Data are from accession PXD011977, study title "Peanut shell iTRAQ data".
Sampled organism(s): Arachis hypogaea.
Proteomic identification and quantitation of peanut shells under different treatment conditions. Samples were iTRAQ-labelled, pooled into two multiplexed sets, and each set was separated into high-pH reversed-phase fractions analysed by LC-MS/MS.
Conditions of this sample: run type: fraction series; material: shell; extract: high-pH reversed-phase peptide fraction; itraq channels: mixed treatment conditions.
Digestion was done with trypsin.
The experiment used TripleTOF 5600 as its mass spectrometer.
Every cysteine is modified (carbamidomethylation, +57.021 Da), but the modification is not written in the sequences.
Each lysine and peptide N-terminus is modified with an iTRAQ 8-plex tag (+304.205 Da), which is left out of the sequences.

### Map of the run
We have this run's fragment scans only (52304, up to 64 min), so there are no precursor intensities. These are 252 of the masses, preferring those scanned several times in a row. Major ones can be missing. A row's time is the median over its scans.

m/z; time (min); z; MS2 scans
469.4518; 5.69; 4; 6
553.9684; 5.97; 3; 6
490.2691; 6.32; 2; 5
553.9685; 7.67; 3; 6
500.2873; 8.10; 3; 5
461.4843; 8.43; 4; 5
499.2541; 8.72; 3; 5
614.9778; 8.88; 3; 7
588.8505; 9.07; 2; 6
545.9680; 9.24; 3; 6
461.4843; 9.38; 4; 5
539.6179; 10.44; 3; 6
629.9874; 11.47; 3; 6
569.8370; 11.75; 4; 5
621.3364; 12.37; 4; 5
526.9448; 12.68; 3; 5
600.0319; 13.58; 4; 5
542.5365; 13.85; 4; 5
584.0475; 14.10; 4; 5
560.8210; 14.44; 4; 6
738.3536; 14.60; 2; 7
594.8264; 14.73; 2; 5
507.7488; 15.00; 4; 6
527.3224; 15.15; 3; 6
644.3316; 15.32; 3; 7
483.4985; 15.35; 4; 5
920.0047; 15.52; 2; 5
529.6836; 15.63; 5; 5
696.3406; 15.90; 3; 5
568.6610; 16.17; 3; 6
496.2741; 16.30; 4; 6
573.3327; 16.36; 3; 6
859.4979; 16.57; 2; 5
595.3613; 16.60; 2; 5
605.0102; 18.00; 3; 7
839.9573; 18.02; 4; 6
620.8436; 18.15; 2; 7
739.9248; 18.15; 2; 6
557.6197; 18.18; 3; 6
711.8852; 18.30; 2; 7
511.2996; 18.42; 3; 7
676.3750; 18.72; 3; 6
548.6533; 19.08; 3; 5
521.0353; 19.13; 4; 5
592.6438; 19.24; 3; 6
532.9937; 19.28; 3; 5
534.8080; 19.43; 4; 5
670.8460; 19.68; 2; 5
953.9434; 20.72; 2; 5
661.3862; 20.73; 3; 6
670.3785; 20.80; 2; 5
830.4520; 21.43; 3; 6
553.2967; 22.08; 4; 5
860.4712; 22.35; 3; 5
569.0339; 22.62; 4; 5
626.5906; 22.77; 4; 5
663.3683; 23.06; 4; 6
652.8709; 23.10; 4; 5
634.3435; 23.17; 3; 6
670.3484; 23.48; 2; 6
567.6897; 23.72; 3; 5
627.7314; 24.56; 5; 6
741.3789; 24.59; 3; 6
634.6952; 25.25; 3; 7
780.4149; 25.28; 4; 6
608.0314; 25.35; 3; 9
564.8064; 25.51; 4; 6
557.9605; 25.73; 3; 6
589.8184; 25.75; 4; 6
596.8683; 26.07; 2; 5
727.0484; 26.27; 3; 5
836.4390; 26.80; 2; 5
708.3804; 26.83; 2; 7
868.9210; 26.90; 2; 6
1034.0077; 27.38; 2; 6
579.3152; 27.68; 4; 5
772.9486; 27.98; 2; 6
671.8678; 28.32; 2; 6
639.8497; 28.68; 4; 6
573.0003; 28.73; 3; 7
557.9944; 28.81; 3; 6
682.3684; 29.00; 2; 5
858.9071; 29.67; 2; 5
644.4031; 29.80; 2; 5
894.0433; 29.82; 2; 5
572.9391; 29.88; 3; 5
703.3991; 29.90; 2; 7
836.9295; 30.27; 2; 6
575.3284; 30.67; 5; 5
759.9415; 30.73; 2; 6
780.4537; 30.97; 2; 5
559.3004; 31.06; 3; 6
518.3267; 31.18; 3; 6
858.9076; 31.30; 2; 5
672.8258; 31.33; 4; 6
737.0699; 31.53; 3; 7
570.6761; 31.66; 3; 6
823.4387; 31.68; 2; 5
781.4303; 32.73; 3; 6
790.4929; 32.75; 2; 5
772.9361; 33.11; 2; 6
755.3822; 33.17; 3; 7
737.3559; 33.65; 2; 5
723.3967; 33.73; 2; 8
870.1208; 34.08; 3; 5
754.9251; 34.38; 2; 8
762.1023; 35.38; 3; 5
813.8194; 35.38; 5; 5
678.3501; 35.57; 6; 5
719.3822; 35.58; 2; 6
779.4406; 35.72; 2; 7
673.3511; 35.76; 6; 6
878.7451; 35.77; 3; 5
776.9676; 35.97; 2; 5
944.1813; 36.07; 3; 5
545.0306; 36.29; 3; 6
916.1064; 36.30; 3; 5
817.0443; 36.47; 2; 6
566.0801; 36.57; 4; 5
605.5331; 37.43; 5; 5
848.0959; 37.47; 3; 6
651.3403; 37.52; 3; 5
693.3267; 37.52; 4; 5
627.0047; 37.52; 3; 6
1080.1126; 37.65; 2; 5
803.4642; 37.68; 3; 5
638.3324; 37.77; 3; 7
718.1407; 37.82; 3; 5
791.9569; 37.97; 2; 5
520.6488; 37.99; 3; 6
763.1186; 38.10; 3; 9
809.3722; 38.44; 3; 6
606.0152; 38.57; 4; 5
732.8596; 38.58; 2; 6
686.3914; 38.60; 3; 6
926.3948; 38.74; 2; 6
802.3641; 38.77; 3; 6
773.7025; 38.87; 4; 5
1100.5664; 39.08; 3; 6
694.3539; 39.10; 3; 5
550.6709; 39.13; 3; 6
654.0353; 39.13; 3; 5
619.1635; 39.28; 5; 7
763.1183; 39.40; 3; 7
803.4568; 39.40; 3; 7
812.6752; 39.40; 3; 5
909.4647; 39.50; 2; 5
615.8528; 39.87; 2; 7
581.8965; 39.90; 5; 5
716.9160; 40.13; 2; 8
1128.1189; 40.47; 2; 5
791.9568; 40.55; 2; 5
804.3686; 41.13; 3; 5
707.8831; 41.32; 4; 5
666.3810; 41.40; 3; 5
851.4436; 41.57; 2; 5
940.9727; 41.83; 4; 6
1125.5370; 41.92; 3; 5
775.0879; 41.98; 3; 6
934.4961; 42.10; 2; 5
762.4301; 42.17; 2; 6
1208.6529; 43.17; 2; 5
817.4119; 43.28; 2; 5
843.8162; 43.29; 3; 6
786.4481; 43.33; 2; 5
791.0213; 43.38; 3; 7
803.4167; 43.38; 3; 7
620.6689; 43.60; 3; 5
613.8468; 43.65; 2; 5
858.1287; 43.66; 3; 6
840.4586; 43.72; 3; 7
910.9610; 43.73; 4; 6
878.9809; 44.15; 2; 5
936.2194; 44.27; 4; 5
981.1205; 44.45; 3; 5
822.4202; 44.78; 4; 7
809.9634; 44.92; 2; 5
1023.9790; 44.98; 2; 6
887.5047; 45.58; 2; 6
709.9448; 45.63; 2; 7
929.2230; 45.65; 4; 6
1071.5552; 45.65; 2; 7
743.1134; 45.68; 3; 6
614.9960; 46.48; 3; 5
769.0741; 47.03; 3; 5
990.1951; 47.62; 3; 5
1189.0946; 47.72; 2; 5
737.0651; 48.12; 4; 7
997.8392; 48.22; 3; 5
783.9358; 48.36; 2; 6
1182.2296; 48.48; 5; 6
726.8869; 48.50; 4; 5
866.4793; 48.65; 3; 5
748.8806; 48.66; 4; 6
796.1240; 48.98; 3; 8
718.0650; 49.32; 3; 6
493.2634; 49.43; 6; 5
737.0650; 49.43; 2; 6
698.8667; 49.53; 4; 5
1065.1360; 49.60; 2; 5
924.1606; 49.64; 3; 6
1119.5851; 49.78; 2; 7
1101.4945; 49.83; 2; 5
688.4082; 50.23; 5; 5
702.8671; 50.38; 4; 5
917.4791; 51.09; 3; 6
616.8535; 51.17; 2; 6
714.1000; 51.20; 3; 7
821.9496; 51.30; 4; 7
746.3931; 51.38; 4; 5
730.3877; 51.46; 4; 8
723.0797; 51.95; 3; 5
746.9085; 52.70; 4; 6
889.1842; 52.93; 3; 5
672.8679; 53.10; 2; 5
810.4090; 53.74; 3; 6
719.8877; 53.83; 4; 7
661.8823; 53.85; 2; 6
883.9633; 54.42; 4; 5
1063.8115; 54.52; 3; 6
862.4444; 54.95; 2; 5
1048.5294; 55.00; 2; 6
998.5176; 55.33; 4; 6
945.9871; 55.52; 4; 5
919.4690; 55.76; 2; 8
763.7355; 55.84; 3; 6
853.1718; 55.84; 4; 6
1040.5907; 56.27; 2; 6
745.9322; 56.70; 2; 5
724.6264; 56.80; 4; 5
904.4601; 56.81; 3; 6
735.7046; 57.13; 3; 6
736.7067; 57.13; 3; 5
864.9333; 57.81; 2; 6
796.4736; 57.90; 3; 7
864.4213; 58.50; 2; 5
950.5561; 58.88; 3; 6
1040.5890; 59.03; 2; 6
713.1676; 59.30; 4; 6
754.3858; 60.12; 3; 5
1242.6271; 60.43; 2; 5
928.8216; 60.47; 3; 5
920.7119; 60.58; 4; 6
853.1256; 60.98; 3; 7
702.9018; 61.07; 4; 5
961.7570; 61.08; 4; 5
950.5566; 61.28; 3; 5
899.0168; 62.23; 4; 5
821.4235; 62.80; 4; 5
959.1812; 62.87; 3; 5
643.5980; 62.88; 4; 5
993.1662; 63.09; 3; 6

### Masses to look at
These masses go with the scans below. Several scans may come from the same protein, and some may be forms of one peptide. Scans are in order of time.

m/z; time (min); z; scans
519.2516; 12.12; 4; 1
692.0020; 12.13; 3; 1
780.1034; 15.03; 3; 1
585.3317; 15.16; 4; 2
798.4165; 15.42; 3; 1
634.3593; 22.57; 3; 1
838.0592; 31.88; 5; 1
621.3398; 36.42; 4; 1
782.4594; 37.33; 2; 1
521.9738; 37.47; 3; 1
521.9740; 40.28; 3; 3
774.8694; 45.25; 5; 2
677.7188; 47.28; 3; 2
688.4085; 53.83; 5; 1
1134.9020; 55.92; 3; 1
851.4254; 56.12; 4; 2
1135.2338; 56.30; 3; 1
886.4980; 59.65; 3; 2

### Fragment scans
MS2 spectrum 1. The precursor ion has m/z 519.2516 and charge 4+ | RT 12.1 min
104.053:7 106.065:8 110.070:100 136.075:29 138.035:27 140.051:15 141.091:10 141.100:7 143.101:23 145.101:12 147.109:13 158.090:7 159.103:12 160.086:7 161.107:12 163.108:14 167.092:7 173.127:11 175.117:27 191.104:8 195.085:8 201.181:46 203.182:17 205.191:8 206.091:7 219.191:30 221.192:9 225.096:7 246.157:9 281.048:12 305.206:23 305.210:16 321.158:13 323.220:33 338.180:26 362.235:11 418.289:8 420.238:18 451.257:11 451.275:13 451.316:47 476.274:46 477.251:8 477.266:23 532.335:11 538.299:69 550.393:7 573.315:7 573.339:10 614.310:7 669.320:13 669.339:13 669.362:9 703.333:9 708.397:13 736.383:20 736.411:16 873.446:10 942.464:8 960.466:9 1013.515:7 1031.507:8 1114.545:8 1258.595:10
Peak labels: [(175.12, "y1+ +R"), (338.18, "y2+ +Y"), (451.28, "y3+ +I"), (538.30, "y4+ +S"), (669.34, "y5+ +M"), (362.24, "b1+ +G"), (476.27, "b2+ +N"), (573.34, "b3+ +P"), (736.38, "b4+ +Y"), (873.45, "b5+ +H"), (960.47, "b6+ +S"), (1031.51, "b7+ +A"), (703.33, "b11++"), (158.09, "y1-NH3+"), (321.16, "y2-NH3+"), (942.46, "b6-H2O+"), (1013.52, "b7-H2O+"), (1114.55, "b8-H2O+"), (1258.60, "b10-H2O+"), (708.40, "a4+"), (225.10, "int. HS"), (104.05, "imm(M)"), (110.07, "imm(H)"), (136.08, "imm(Y)"), (305.21, "tag ion")]
Proposed sequence: GNPYHSATSGEMSIYR
Probability correct: 99%
Protein: UTP-monosaccharide-1-phosphate uridylyltransferase (Ahy_A08g038181, A0A445BST8)

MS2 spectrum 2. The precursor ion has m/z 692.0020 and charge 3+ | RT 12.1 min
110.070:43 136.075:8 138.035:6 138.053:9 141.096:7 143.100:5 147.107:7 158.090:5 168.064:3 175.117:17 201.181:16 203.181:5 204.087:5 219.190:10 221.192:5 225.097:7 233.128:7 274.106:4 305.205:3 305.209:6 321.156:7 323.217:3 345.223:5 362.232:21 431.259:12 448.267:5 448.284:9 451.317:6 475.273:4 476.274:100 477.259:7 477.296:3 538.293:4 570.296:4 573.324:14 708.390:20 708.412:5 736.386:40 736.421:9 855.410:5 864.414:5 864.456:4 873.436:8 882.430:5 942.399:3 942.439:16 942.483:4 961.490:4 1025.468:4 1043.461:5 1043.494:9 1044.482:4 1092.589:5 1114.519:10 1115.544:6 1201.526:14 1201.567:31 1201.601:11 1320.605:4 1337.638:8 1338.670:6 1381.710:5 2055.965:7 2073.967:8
The same neutral mass as scan 1, at another charge and at about the same time. The peaks in common include scan 1's b1+, b2+, b4+, b5+, y1+ and y4+.
Peak labels: [(175.12, "y1+ +R"), (538.29, "y4+ +SIY"), (855.41, "y7+ +GEM"), (942.44, "y8+ +S"), (1043.49, "y9+ +T"), (1114.52, "y10+ +A"), (1201.57, "y11+ +S"), (362.23, "b1+ +G"), (476.27, "b2+ +N"), (573.32, "b3+ +P"), (736.39, "b4+ +Y"), (873.44, "b5+ +H"), (158.09, "y1-NH3+"), (321.16, "y2-NH3+"), (1025.47, "y9-H2O+"), (1320.61, "y12-H2O+"), (942.48, "b6-H2O+"), (1115.54, "b8-NH3+"), (1201.60, "b9-H2O+"), (448.28, "a2+"), (708.39, "a4+"), (225.10, "int. HS"), (110.07, "imm(H)"), (136.08, "imm(Y)"), (305.21, "tag ion")]
Proposed sequence: GNPYHSATSGEMSIYR
Probability correct: 99%
Protein: UTP-monosaccharide-1-phosphate uridylyltransferase (Ahy_A08g038181, A0A445BST8)

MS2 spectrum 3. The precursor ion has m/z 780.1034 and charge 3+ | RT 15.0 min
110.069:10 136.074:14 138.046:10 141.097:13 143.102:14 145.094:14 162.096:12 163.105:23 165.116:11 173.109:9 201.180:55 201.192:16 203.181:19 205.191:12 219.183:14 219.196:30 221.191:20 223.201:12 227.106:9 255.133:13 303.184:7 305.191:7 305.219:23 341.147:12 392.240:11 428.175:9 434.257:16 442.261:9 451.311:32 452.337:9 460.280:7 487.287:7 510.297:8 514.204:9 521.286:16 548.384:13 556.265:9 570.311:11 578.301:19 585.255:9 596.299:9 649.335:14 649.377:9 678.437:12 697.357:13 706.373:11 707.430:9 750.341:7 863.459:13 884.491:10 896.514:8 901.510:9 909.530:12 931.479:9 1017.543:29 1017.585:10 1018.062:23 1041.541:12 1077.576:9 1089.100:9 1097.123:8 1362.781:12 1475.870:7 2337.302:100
Peak labels: [(451.31, "y1+ +K"), (678.44, "y3+ +NL"), (1362.78, "y10+"), (1475.87, "y11+ +L"), (909.53, "y15++"), (392.24, "b1+ +S"), (521.29, "b2+ +E"), (578.30, "b3+ +G"), (649.34, "b4+ +A"), (863.46, "b6+ +TI"), (1077.58, "b8+ +LT")]
Proposed sequence: SEGATILTGGSRPENLK
Probability correct: 90%
Protein: aminobutyraldehyde dehydrogenase (Ahy_B05g076147, A0A444Z2N9)

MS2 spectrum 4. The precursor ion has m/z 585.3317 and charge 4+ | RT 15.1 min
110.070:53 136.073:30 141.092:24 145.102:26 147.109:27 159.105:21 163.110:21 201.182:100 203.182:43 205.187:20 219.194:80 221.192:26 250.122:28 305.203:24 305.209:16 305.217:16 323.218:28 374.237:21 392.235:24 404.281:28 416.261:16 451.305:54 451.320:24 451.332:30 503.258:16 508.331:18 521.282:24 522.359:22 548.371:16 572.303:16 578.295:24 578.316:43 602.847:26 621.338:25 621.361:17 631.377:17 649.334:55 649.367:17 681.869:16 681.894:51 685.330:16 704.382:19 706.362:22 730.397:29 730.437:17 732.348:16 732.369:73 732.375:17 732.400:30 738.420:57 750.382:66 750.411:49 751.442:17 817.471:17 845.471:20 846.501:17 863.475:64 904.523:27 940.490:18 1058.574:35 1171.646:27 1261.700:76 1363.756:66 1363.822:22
The same neutral mass as scan 3, in a different charge state and at about the same time. Shared peaks include that scan's b1+, b2+, b4+, b6+ and y1+.
Peak labels: [(451.32, "y1+ +K"), (904.52, "y5+"), (602.85, "y8++ +GSR"), (1261.70, "y9+ +G"), (681.89, "y10++ +T"), (738.42, "y11++ +L"), (392.24, "b1+ +S"), (521.28, "b2+ +E"), (578.32, "b3+ +G"), (649.33, "b4+ +A"), (750.38, "b5+ +T"), (863.48, "b6+ +I"), (732.38, "b5-H2O+"), (845.47, "b6-H2O+"), (305.21, "tag ion")]
Proposed sequence: SEGATILTGGSRPENLK
Probability correct: 99%
Protein: aminobutyraldehyde dehydrogenase (Ahy_B05g076147, A0A444Z2N9)

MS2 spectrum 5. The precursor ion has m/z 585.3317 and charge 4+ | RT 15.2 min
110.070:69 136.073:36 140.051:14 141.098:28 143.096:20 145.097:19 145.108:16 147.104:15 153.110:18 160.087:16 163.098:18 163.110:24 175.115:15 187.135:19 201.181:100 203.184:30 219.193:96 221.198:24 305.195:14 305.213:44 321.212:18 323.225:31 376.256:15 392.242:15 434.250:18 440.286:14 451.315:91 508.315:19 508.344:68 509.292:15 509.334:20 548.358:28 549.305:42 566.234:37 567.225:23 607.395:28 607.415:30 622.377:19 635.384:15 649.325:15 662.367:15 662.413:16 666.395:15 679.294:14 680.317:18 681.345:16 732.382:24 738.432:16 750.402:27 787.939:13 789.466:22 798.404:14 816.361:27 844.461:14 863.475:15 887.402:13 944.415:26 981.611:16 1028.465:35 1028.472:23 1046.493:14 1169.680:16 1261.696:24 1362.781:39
The same precursor as scan 4 and at about the same time. Shared peaks include scan 4's b1+, b6+, y1+, y9+ and y11++.
Peak labels: [(451.32, "y1+ +K"), (1261.70, "y9+"), (1362.78, "y10+ +T"), (738.43, "y11++ +L"), (392.24, "b1+ +S"), (750.40, "b5+"), (863.48, "b6+ +I"), (789.47, "y4-H2O+"), (732.38, "b5-H2O+"), (305.21, "tag ion")]
Proposed sequence: SEGATILTGGSRPENLK
Probability correct: 90%
Protein: aminobutyraldehyde dehydrogenase (Ahy_B05g076147, A0A444Z2N9)

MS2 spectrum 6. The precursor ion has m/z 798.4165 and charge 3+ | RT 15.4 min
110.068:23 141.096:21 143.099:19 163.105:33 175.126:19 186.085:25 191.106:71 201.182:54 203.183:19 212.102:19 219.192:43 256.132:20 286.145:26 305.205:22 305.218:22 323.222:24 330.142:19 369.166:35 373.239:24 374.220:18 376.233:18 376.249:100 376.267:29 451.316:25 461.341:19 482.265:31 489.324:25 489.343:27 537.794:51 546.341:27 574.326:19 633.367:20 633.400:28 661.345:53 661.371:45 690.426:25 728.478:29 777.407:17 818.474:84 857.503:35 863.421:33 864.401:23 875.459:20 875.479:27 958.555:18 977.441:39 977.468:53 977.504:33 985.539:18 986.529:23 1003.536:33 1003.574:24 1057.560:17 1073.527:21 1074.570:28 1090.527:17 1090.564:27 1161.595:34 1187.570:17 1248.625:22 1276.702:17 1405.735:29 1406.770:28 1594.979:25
Peak labels: [(374.22, "y3+ +QAR"), (574.33, "y5+ +SL"), (661.37, "y6+ +S"), (863.42, "y8+ +SD"), (977.47, "y9+ +N"), (1090.56, "y10+ +L"), (1161.60, "y11+ +A"), (1248.63, "y12+ +S"), (376.25, "b1+ +A"), (489.32, "b2+ +L"), (818.47, "b6+"), (875.48, "b7+ +G"), (1003.54, "b8+ +Q"), (1074.57, "b9+ +A"), (1073.53, "y10-NH3+"), (985.54, "b8-H2O+"), (986.53, "b8-NH3+"), (1057.56, "b9-NH3+"), (461.34, "a2+"), (330.14, "int. GSGQ")]
Proposed sequence: ALGSGQGQAASALNSDSSLQAR
Probability correct: 99%
Protein: UBA domain-containing protein (Ahy_A06g030738, A0A445CX87)

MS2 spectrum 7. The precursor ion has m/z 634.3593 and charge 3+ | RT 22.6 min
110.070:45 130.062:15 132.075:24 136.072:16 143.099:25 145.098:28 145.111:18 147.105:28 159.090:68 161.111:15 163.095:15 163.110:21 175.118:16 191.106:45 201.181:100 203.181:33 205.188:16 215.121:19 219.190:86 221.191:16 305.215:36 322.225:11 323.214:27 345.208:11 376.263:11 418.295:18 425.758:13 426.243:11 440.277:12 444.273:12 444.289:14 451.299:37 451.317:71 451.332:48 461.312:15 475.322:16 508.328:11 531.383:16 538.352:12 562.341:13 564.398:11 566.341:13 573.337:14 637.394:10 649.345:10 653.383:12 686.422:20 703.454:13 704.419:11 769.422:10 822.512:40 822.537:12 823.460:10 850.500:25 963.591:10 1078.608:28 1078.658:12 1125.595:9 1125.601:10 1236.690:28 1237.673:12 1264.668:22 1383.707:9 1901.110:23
Peak labels: [(451.32, "y1+ +K"), (637.39, "y2+ +W"), (823.46, "y4+ +GE"), (461.31, "b1+ +R"), (850.50, "b4+ +ELF"), (425.76, "b4++"), (963.59, "b5+ +I"), (1078.61, "b6+ +D"), (1264.67, "b8+ +GE"), (573.34, "b2-NH3+"), (686.42, "b3-NH3+"), (822.51, "a4+"), (1236.69, "a8+"), (159.09, "imm(W)")]
Proposed sequence: RELFIDGEWK
Probability correct: 99%
Protein: aminobutyraldehyde dehydrogenase (Ahy_B05g076147, A0A444Z2N9)

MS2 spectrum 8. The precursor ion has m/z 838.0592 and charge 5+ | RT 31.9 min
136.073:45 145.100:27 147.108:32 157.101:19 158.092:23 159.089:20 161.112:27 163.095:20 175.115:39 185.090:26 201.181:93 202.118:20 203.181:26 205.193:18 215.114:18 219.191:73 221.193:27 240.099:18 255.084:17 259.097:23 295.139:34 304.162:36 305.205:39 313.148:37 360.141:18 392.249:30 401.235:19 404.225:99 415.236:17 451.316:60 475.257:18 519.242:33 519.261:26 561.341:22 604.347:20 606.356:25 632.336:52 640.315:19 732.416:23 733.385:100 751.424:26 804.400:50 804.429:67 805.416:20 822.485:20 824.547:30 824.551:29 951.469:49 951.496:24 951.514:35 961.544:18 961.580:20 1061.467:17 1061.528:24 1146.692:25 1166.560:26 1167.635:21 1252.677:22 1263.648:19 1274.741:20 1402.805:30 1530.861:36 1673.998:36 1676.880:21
Peak labels: [(404.23, "y4+"), (519.26, "y5+ +D"), (632.34, "y6+ +L"), (733.39, "y7+ +T"), (804.43, "y8+ +A"), (951.50, "y9+ +F"), (1166.56, "y11+ +SQ"), (1263.65, "y12+ +P"), (392.25, "b1+ +S"), (824.55, "b2+ +K"), (1146.69, "b5+ +PPQ"), (1402.81, "b7+ +QQ"), (1530.86, "b8+ +Q"), (822.49, "b9++ +L"), (158.09, "y1-NH3+"), (215.11, "y2-NH3+"), (1061.53, "y10-H2O+"), (295.14, "int. PSQ-H2O"), (313.15, "int. PSQ"), (136.07, "imm(Y)")]
Proposed sequence: SKPPQQQQLYQPFRPPPSPLPSQFATLDTAGR
Probability correct: 90%
Protein: Rubisco accumulation factor 1 C-terminal domain-containing protein (Ahy_B02g061305, A0A445AKK3)

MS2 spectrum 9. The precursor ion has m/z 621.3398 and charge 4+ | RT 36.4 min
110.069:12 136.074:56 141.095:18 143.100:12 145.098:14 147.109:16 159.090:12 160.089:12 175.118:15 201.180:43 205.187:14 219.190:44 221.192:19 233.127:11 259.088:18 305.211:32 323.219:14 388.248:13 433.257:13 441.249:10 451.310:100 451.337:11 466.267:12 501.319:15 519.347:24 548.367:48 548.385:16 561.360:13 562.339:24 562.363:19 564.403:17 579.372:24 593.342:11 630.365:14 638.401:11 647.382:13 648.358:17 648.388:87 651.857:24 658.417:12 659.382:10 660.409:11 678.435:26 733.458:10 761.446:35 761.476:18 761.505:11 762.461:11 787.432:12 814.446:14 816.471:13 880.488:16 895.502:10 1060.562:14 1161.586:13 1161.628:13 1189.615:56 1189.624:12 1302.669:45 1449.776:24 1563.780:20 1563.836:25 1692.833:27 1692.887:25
Peak labels: [(451.31, "y1+ +K"), (548.37, "y2+ +P"), (880.49, "y5+ +GM(+15.99)Q"), (519.35, "b2+ +TL"), (648.39, "b3+ +E"), (761.48, "b4+ +L"), (658.42, "y3-H2O+"), (630.37, "b3-H2O+"), (136.07, "imm(Y)"), (305.21, "tag ion")]
Proposed sequence: TLELLESNSYFGM(+15.99)QPK picked at isotope +1
Probability correct: 55%
Protein: UTP-monosaccharide-1-phosphate uridylyltransferase (Ahy_A08g038181, A0A445BST8), if the peptide is right

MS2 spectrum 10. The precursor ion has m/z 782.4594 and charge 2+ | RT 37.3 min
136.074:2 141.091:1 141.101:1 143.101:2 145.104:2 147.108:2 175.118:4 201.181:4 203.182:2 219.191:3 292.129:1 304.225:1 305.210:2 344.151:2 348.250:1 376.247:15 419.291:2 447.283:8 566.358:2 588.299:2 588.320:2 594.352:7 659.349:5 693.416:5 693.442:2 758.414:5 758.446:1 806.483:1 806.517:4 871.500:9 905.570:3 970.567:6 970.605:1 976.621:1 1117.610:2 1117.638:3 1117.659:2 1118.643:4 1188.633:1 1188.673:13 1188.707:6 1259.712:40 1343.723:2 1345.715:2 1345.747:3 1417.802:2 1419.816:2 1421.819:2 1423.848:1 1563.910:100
Peak labels: [(175.12, "y1+ +R"), (588.32, "y6+"), (659.35, "y7+ +A"), (758.41, "y8+ +V"), (871.50, "y9+ +L"), (970.57, "y10+ +V"), (1117.64, "y11+ +F"), (1188.67, "y12+ +A"), (376.25, "b1+ +A"), (447.28, "b2+ +A"), (594.35, "b3+ +F"), (693.42, "b4+ +V"), (806.52, "b5+ +L"), (905.57, "b6+ +V"), (976.62, "b7+ +A"), (344.15, "y3-NH3+"), (348.25, "a1+"), (419.29, "a2+"), (566.36, "a3+"), (1563.91, "precursor+"), (305.21, "tag ion")]
Proposed sequence: AAFVLVAGGLGER
Probability correct: 99%
Protein: UTP-monosaccharide-1-phosphate uridylyltransferase (Ahy_A08g038181, A0A445BST8)

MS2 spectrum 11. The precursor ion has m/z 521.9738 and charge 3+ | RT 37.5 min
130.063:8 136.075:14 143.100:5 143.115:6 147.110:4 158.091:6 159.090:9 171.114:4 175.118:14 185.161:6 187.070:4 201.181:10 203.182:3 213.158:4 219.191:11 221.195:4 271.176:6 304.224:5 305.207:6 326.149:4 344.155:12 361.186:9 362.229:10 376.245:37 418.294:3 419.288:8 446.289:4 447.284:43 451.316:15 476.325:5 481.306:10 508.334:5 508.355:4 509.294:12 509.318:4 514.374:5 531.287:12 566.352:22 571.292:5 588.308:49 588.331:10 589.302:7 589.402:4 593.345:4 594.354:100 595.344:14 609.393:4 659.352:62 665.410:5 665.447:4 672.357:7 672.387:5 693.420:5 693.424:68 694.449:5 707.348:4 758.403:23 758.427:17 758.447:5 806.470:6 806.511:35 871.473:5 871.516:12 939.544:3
The same neutral mass as scan 10, at another charge and at about the same time. Recurring here: scan 10's b3+, b4+, b5+, y1+, y6+, y7+, y8+ and y9+.
Peak labels: [(175.12, "y1+ +R"), (361.19, "y3+ +GE"), (531.29, "y5+ +GL"), (588.31, "y6+ +G"), (659.35, "y7+ +A"), (758.43, "y8+ +V"), (871.52, "y9+ +L"), (376.25, "b1+ +A"), (447.28, "b2+ +A"), (594.35, "b3+ +F"), (693.42, "b4+ +V"), (806.51, "b5+ +L"), (158.09, "y1-NH3+"), (344.16, "y3-NH3+"), (571.29, "y6-NH3+"), (419.29, "a2+"), (566.35, "a3+"), (171.11, "int. VA"), (187.07, "int. GE"), (213.16, "int. VL")]
Proposed sequence: AAFVLVAGGLGER
Probability correct: 99%
Protein: UTP-monosaccharide-1-phosphate uridylyltransferase (Ahy_A08g038181, A0A445BST8)

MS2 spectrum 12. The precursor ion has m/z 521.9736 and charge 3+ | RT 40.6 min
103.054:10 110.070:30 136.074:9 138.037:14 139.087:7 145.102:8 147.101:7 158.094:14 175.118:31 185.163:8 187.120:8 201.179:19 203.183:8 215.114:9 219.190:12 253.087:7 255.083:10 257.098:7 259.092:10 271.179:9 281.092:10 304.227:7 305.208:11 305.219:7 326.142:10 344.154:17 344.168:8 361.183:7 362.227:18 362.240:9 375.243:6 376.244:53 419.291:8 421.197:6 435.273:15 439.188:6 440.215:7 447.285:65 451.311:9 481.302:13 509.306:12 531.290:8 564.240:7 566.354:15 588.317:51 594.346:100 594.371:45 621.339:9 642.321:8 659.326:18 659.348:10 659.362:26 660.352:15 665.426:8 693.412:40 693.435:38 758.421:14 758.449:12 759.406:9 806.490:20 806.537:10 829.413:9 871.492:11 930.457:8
The same precursor as scan 11, but 3 min later. Recurring here: that scan's b3+, b4+, y1+, y3+, y5+, y6+, y7+ and y8+.
Peak labels: [(175.12, "y1+ +R"), (361.18, "y3+ +GE"), (531.29, "y5+ +GL"), (588.32, "y6+ +G"), (659.35, "y7+ +A"), (758.42, "y8+ +V"), (871.49, "y9+ +L"), (376.24, "b1+ +A"), (447.29, "b2+ +A"), (594.35, "b3+ +F"), (693.44, "b4+ +V"), (158.09, "y1-NH3+"), (344.15, "y3-NH3+"), (642.32, "y7-NH3+"), (419.29, "a2+"), (566.35, "a3+"), (665.43, "a4+")]
Proposed sequence: AAFVLVAGGLGER
Probability correct: 99%
Protein: UTP-monosaccharide-1-phosphate uridylyltransferase (Ahy_A08g038181, A0A445BST8)

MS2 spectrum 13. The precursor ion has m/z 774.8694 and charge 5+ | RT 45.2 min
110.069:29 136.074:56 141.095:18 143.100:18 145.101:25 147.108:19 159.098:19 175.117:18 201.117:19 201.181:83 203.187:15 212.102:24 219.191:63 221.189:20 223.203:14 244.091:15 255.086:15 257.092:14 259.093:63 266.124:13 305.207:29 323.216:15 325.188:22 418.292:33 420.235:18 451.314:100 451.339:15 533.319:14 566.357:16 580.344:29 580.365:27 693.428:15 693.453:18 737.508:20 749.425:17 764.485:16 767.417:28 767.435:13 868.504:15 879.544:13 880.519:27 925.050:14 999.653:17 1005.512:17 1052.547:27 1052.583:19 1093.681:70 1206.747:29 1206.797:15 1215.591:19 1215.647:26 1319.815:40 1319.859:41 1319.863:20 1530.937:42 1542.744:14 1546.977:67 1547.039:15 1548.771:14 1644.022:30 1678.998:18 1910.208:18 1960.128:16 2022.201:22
Peak labels: [(451.31, "y1+ +K"), (1679.00, "y9+"), (868.50, "y10++ +G"), (925.05, "y11++ +L"), (737.51, "b1+ +K"), (1093.68, "b4+ +LQD"), (1206.75, "b5+ +I"), (1319.86, "b6+ +L"), (1530.94, "b8+ +PN"), (1644.02, "b9+ +I"), (2022.20, "b12+ +IHQ"), (1960.13, "y12-NH3+"), (110.07, "imm(H)")]
Proposed sequence: KLQDILPNIIHQLGPDNLENLKK
Probability correct: 90%
Protein: Nascent polypeptide-associated complex subunit beta (Ahy_A03g016874, A0A445E4V3)

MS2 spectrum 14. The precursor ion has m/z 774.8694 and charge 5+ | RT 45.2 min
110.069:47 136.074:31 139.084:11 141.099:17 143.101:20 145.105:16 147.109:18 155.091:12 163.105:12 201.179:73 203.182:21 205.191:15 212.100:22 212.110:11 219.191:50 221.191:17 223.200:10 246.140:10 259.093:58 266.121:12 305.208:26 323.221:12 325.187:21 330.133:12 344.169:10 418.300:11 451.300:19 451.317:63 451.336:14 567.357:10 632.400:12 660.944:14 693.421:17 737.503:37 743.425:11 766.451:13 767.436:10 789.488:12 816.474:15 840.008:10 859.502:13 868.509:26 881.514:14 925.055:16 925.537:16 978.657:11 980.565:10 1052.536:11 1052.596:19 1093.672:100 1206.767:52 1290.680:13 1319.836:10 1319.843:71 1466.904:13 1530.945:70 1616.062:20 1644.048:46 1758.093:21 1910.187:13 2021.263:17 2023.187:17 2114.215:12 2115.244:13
The same precursor as scan 13 and at about the same time. Recurring here: scan 13's b4+, b5+, b6+, b8+, b9+, y1+, y10++ and y11++.
Peak labels: [(451.32, "y1+ +K"), (1466.90, "y7+"), (840.01, "y9++ +PD"), (868.51, "y10++ +G"), (925.06, "y11++ +L"), (2114.22, "y13+ +HQ"), (737.50, "b1+ +K"), (978.66, "b3+ +LQ"), (1093.67, "b4+ +D"), (1206.77, "b5+ +I"), (1319.84, "b6+ +L"), (1530.95, "b8+ +PN"), (1644.05, "b9+ +I"), (859.50, "y10-H2O++"), (980.57, "y12-NH3++"), (325.19, "int. LPN"), (110.07, "imm(H)")]
Proposed sequence: KLQDILPNIIHQLGPDNLENLKK
Probability correct: 99%
Protein: Nascent polypeptide-associated complex subunit beta (Ahy_A03g016874, A0A445E4V3)

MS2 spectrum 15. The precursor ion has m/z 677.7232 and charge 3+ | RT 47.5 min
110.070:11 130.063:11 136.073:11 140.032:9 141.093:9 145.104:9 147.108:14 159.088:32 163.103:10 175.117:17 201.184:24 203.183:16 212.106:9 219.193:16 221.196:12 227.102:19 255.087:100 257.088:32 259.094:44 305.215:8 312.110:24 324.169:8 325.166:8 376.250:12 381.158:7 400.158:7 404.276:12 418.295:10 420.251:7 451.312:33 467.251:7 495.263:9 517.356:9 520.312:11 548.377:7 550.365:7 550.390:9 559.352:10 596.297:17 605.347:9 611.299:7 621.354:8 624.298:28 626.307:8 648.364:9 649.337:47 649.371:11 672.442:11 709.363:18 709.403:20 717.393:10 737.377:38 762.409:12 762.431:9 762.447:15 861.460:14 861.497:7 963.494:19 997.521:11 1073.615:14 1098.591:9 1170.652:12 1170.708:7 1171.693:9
Peak labels: [(175.12, "y1+ +R"), (559.35, "y5+"), (672.44, "y6+ +L"), (1073.62, "y11+"), (1170.65, "y12+ +P"), (520.31, "b2+ +SQ"), (649.34, "b3+ +E"), (762.43, "b4+ +L"), (861.50, "b5+ +V"), (621.35, "a3+"), (305.22, "tag ion")]
Proposed sequence: SQELVPGGGMVLTLIGR
Probability correct: 90%
Protein: Uncharacterized protein (Ahy_A03g016506, A0A445E3F4)

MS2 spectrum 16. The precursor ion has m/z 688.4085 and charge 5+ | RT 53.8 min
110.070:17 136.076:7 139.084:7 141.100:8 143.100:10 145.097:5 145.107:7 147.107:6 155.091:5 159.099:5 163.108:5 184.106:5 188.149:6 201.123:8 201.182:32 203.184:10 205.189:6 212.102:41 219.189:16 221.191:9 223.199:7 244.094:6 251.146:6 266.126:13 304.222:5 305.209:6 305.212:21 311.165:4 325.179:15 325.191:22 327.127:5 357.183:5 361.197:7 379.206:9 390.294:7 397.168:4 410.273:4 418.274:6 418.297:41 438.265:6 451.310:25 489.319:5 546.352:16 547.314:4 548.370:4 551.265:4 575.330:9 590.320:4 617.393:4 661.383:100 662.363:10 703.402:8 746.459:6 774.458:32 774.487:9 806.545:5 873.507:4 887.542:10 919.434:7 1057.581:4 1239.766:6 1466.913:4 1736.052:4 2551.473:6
Compared with scan 13, the neutral mass is about 432.30 Da lighter. Recurring here: that scan's y1+. Shifted by that mass: that scan's b4+ to 661.38 (b3+ here), b5+ to 774.46 (b4+ here), b6+ to 887.54 (b5+ here).
Peak labels: [(451.31, "y1+ +K"), (1239.77, "y5+"), (1466.91, "y7+ +NL"), (2551.47, "y17+"), (418.30, "b1+ +L"), (546.35, "b2+ +Q"), (661.38, "b3+ +D"), (774.46, "b4+ +I"), (887.54, "b5+ +L"), (390.29, "a1+"), (327.13, "int. PDN"), (379.21, "int. IHQ"), (438.27, "int. ILPN"), (575.33, "int. PNIIH"), (110.07, "imm(H)"), (305.21, "tag ion")]
Proposed sequence: LQDILPNIIHQLGPDNLENLKK
Probability correct: 90%
Protein: Nascent polypeptide-associated complex subunit beta (Ahy_A03g016874, A0A445E4V3)

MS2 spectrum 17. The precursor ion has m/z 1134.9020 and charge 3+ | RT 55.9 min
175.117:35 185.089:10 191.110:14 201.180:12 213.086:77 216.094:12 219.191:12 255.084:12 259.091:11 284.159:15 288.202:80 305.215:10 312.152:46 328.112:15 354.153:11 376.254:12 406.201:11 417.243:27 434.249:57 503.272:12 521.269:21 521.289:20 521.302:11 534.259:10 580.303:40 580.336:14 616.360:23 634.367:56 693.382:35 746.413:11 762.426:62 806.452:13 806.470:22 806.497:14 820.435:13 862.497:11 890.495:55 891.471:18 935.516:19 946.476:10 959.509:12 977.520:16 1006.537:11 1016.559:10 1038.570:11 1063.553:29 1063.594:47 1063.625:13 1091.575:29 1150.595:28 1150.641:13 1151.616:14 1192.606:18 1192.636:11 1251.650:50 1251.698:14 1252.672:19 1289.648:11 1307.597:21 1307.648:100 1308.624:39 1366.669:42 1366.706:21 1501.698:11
Peak labels: [(175.12, "y1+ +R"), (288.20, "y2+ +I"), (417.24, "y3+ +E"), (580.30, "y4+ +Y"), (693.38, "y5+ +L"), (806.47, "y6+ +I"), (935.52, "y7+ +E"), (1006.54, "y8+ +A"), (1063.59, "y9+ +G"), (1150.60, "y10+ +S"), (1251.65, "y11+ +T"), (1366.67, "y12+ +D"), (434.25, "b1+ +E"), (521.29, "b2+ +S"), (634.37, "b3+ +L"), (762.43, "b4+ +Q"), (890.50, "b5+ +Q"), (977.52, "b6+ +S"), (1091.58, "b7+ +N"), (1192.61, "b8+ +T"), (1307.65, "b9+ +D"), (503.27, "b2-H2O+"), (616.36, "b3-H2O+"), (959.51, "b6-H2O+"), (1289.65, "b9-H2O+"), (1501.70, "b11-H2O+"), (185.09, "int. DP-CO"), (213.09, "int. DP"), (312.15, "int. PDV"), (328.11, "int. DPD")]
Proposed sequence: ESLQQSNTDPDVLSAFDTSGAEILYEIR
Probability correct: 99%
Protein: Rubisco accumulation factor 1 C-terminal domain-containing protein (Ahy_B02g061305, A0A445AKK3)

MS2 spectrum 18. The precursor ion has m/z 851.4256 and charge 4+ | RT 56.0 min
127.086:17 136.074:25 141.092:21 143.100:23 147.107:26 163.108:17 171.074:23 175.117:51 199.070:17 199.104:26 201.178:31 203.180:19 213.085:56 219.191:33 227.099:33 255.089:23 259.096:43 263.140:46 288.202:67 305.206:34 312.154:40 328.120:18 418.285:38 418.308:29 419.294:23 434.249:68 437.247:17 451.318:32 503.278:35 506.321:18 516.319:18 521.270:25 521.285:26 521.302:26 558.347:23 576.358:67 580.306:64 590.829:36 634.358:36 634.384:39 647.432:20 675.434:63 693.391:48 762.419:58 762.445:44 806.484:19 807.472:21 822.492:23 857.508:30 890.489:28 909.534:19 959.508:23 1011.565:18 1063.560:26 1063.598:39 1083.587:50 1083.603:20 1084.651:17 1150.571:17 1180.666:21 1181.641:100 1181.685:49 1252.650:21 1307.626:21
The same neutral mass as scan 17, in a different charge state and at about the same time. The peaks in common include that scan's b4+, b5+, b9+, y1+, y2+, y4+, y5+ and y6+.
Peak labels: [(175.12, "y1+ +R"), (288.20, "y2+ +I"), (580.31, "y4+ +YE"), (693.39, "y5+ +L"), (806.48, "y6+ +I"), (1063.56, "y9+ +GAE"), (434.25, "b1+ +E"), (521.29, "b2+ +S"), (762.42, "b4+ +LQ"), (890.49, "b5+ +Q"), (1307.63, "b9+"), (503.28, "b2-H2O+"), (959.51, "b6-H2O+"), (312.15, "int. PDV"), (136.07, "imm(Y)")]
Proposed sequence: ESLQQSNTDPDVLSAFDTSGAEILYEIR
Probability correct: 90%
Protein: Rubisco accumulation factor 1 C-terminal domain-containing protein (Ahy_B02g061305, A0A445AKK3)

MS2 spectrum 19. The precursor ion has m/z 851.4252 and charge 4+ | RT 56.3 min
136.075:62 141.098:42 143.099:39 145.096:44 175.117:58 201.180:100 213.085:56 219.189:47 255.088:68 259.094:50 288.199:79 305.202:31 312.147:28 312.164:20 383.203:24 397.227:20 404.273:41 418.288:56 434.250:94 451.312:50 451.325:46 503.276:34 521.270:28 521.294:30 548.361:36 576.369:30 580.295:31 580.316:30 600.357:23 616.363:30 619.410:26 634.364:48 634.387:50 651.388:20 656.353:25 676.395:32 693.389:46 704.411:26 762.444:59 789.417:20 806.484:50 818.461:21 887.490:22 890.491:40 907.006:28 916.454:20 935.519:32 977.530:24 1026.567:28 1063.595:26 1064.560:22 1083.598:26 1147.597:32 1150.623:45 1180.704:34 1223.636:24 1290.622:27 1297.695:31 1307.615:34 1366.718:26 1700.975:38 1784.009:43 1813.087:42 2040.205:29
Same precursor as scan 18 and at about the same time. Shared peaks include scan 18's b2+, b5+, b9+, y1+, y2+, y4+, y5+ and y6+.
Peak labels: [(175.12, "y1+ +R"), (288.20, "y2+ +I"), (580.32, "y4+ +YE"), (693.39, "y5+ +L"), (806.48, "y6+ +I"), (935.52, "y7+ +E"), (1063.60, "y9+ +GA"), (1150.62, "y10+ +S"), (434.25, "b1+ +E"), (521.29, "b2+ +S"), (634.36, "b3+ +L"), (762.44, "b4+ +Q"), (890.49, "b5+ +Q"), (977.53, "b6+ +S"), (1307.62, "b9+ +NTD"), (503.28, "b2-H2O+"), (616.36, "b3-H2O+"), (1290.62, "b9-NH3+"), (136.08, "imm(Y)")]
Proposed sequence: ESLQQSNTDPDVLSAFDTSGAEILYEIR
Probability correct: 99%
Protein: Rubisco accumulation factor 1 C-terminal domain-containing protein (Ahy_B02g061305, A0A445AKK3)

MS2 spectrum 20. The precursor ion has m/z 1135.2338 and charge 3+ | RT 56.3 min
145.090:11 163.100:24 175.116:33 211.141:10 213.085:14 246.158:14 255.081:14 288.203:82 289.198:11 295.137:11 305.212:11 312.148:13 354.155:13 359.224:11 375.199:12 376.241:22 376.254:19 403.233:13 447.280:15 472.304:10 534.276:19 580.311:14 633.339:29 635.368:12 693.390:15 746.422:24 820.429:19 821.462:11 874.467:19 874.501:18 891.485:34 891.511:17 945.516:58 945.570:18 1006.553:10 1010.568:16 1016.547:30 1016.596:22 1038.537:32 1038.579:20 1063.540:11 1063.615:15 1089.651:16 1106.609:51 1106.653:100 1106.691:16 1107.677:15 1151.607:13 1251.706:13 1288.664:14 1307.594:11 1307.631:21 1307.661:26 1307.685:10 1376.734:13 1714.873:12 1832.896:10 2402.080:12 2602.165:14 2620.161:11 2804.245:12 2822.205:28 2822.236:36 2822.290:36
Peak labels: [(175.12, "y1+ +R"), (288.20, "y2+ +I"), (580.31, "y4+ +YE"), (693.39, "y5+ +L"), (1006.55, "y8+ +AEI"), (1307.63, "b9+"), (305.21, "tag ion")]
Proposed sequence: ESLQQSNTDPDVLSAFDTSGAEILYEIR picked at isotope +1
Probability correct: 60%
Protein: Rubisco accumulation factor 1 C-terminal domain-containing protein (Ahy_B02g061305, A0A445AKK3), if the peptide is right

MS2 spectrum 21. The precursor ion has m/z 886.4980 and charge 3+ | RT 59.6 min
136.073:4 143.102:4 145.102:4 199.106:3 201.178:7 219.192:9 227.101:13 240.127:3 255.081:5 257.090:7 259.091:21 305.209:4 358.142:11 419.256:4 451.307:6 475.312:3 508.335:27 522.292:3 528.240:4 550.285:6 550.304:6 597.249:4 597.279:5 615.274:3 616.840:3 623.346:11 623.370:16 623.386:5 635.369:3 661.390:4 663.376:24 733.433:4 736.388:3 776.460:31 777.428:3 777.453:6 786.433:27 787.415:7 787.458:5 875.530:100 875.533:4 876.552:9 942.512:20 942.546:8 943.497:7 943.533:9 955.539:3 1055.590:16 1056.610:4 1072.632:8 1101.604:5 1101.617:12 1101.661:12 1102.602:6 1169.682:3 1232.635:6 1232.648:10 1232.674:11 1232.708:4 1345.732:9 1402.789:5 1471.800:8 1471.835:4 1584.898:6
Peak labels: [(508.34, "y2+ +GK"), (623.37, "y3+ +N(+0.98)"), (786.43, "y4+ +Y"), (942.51, "y6+ +GV"), (1055.59, "y7+ +I"), (419.26, "b1+ +N"), (550.30, "b2+ +M"), (663.38, "b3+ +I"), (776.46, "b4+ +I"), (875.53, "b5+ +V"), (1101.62, "b7+ +PE"), (1232.67, "b8+ +M"), (1345.73, "b9+ +I"), (1402.79, "b10+ +G"), (1471.80, "b11-H2O+"), (1584.90, "b12-H2O+"), (522.29, "a2+"), (358.14, "int. PEM"), (136.07, "imm(Y)")]
Proposed sequence: NMIIVPEMIGSIIGVYN(+0.98)GK
Probability correct: 99%
Protein: Protein FAR1-RELATED SEQUENCE (Ahy_A06g026381, A0A445CKC1)

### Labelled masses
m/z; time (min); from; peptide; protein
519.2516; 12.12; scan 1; GNPYHSATSGEMSIYR; UTP-monosaccharide-1-phosphate uridylyltransferase (A0A445BST8)
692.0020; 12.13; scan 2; GNPYHSATSGEMSIYR; UTP-monosaccharide-1-phosphate uridylyltransferase (A0A445BST8)
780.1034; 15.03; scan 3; SEGATILTGGSRPENLK; aminobutyraldehyde dehydrogenase (A0A444Z2N9)
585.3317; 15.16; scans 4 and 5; SEGATILTGGSRPENLK; aminobutyraldehyde dehydrogenase (A0A444Z2N9)
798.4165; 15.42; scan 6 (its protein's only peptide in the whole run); ALGSGQGQAASALNSDSSLQAR; UBA domain-containing protein (A0A445CX87) (rests on one peptide)
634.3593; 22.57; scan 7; RELFIDGEWK; aminobutyraldehyde dehydrogenase (A0A444Z2N9)
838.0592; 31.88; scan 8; SKPPQQQQLYQPFRPPPSPLPSQFATLDTAGR; Rubisco accumulation factor 1 C-terminal domain-containing protein (A0A445AKK3)
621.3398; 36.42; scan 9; TLELLESNSYFGM(+15.99)QPK picked at isotope +1 (uncertain); UTP-monosaccharide-1-phosphate uridylyltransferase (A0A445BST8), if the peptide is right
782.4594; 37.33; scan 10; AAFVLVAGGLGER; UTP-monosaccharide-1-phosphate uridylyltransferase (A0A445BST8)
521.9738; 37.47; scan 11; AAFVLVAGGLGER; UTP-monosaccharide-1-phosphate uridylyltransferase (A0A445BST8)
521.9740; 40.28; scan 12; AAFVLVAGGLGER; UTP-monosaccharide-1-phosphate uridylyltransferase (A0A445BST8)
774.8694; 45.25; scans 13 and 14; KLQDILPNIIHQLGPDNLENLKK; Nascent polypeptide-associated complex subunit beta (A0A445E4V3)
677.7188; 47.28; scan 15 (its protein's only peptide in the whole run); SQELVPGGGMVLTLIGR; Uncharacterized protein (A0A445E3F4) (rests on one peptide)
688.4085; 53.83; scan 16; LQDILPNIIHQLGPDNLENLKK; Nascent polypeptide-associated complex subunit beta (A0A445E4V3)
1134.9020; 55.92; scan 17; ESLQQSNTDPDVLSAFDTSGAEILYEIR; Rubisco accumulation factor 1 C-terminal domain-containing protein (A0A445AKK3)
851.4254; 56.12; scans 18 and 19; ESLQQSNTDPDVLSAFDTSGAEILYEIR; Rubisco accumulation factor 1 C-terminal domain-containing protein (A0A445AKK3)
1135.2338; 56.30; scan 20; ESLQQSNTDPDVLSAFDTSGAEILYEIR picked at isotope +1 (uncertain); Rubisco accumulation factor 1 C-terminal domain-containing protein (A0A445AKK3), if the peptide is right
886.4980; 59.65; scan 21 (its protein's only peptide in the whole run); NMIIVPEMIGSIIGVYN(+0.98)GK; Protein FAR1-RELATED SEQUENCE (A0A445CKC1) (rests on one peptide)

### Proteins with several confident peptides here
- Scans 1, 2, 10, 11 and 12: 2 peptides of UTP-monosaccharide-1-phosphate uridylyltransferase (Ahy_A08g038181, A0A445BST8). These scans cover residues 118-130 and 442-457 of its 612 residues. Scan 9 may belong here too.
- Scans 3, 4, 5 and 7: 2 peptides of aminobutyraldehyde dehydrogenase (Ahy_B05g076147, A0A444Z2N9). These scans cover residues 8-17 and 354-370 of its 503 residues.
- Scans 8, 17, 18 and 19: 2 peptides of Rubisco accumulation factor 1 C-terminal domain-containing protein (Ahy_B02g061305, A0A445AKK3). These scans cover residues 94-125 and 178-205 of its 487 residues. Scan 20 may belong here too.
- Scans 13, 14 and 16: 2 peptides of Nascent polypeptide-associated complex subunit beta (Ahy_A03g016874, A0A445E4V3). These scans cover residues 92-114 of its 159 residues.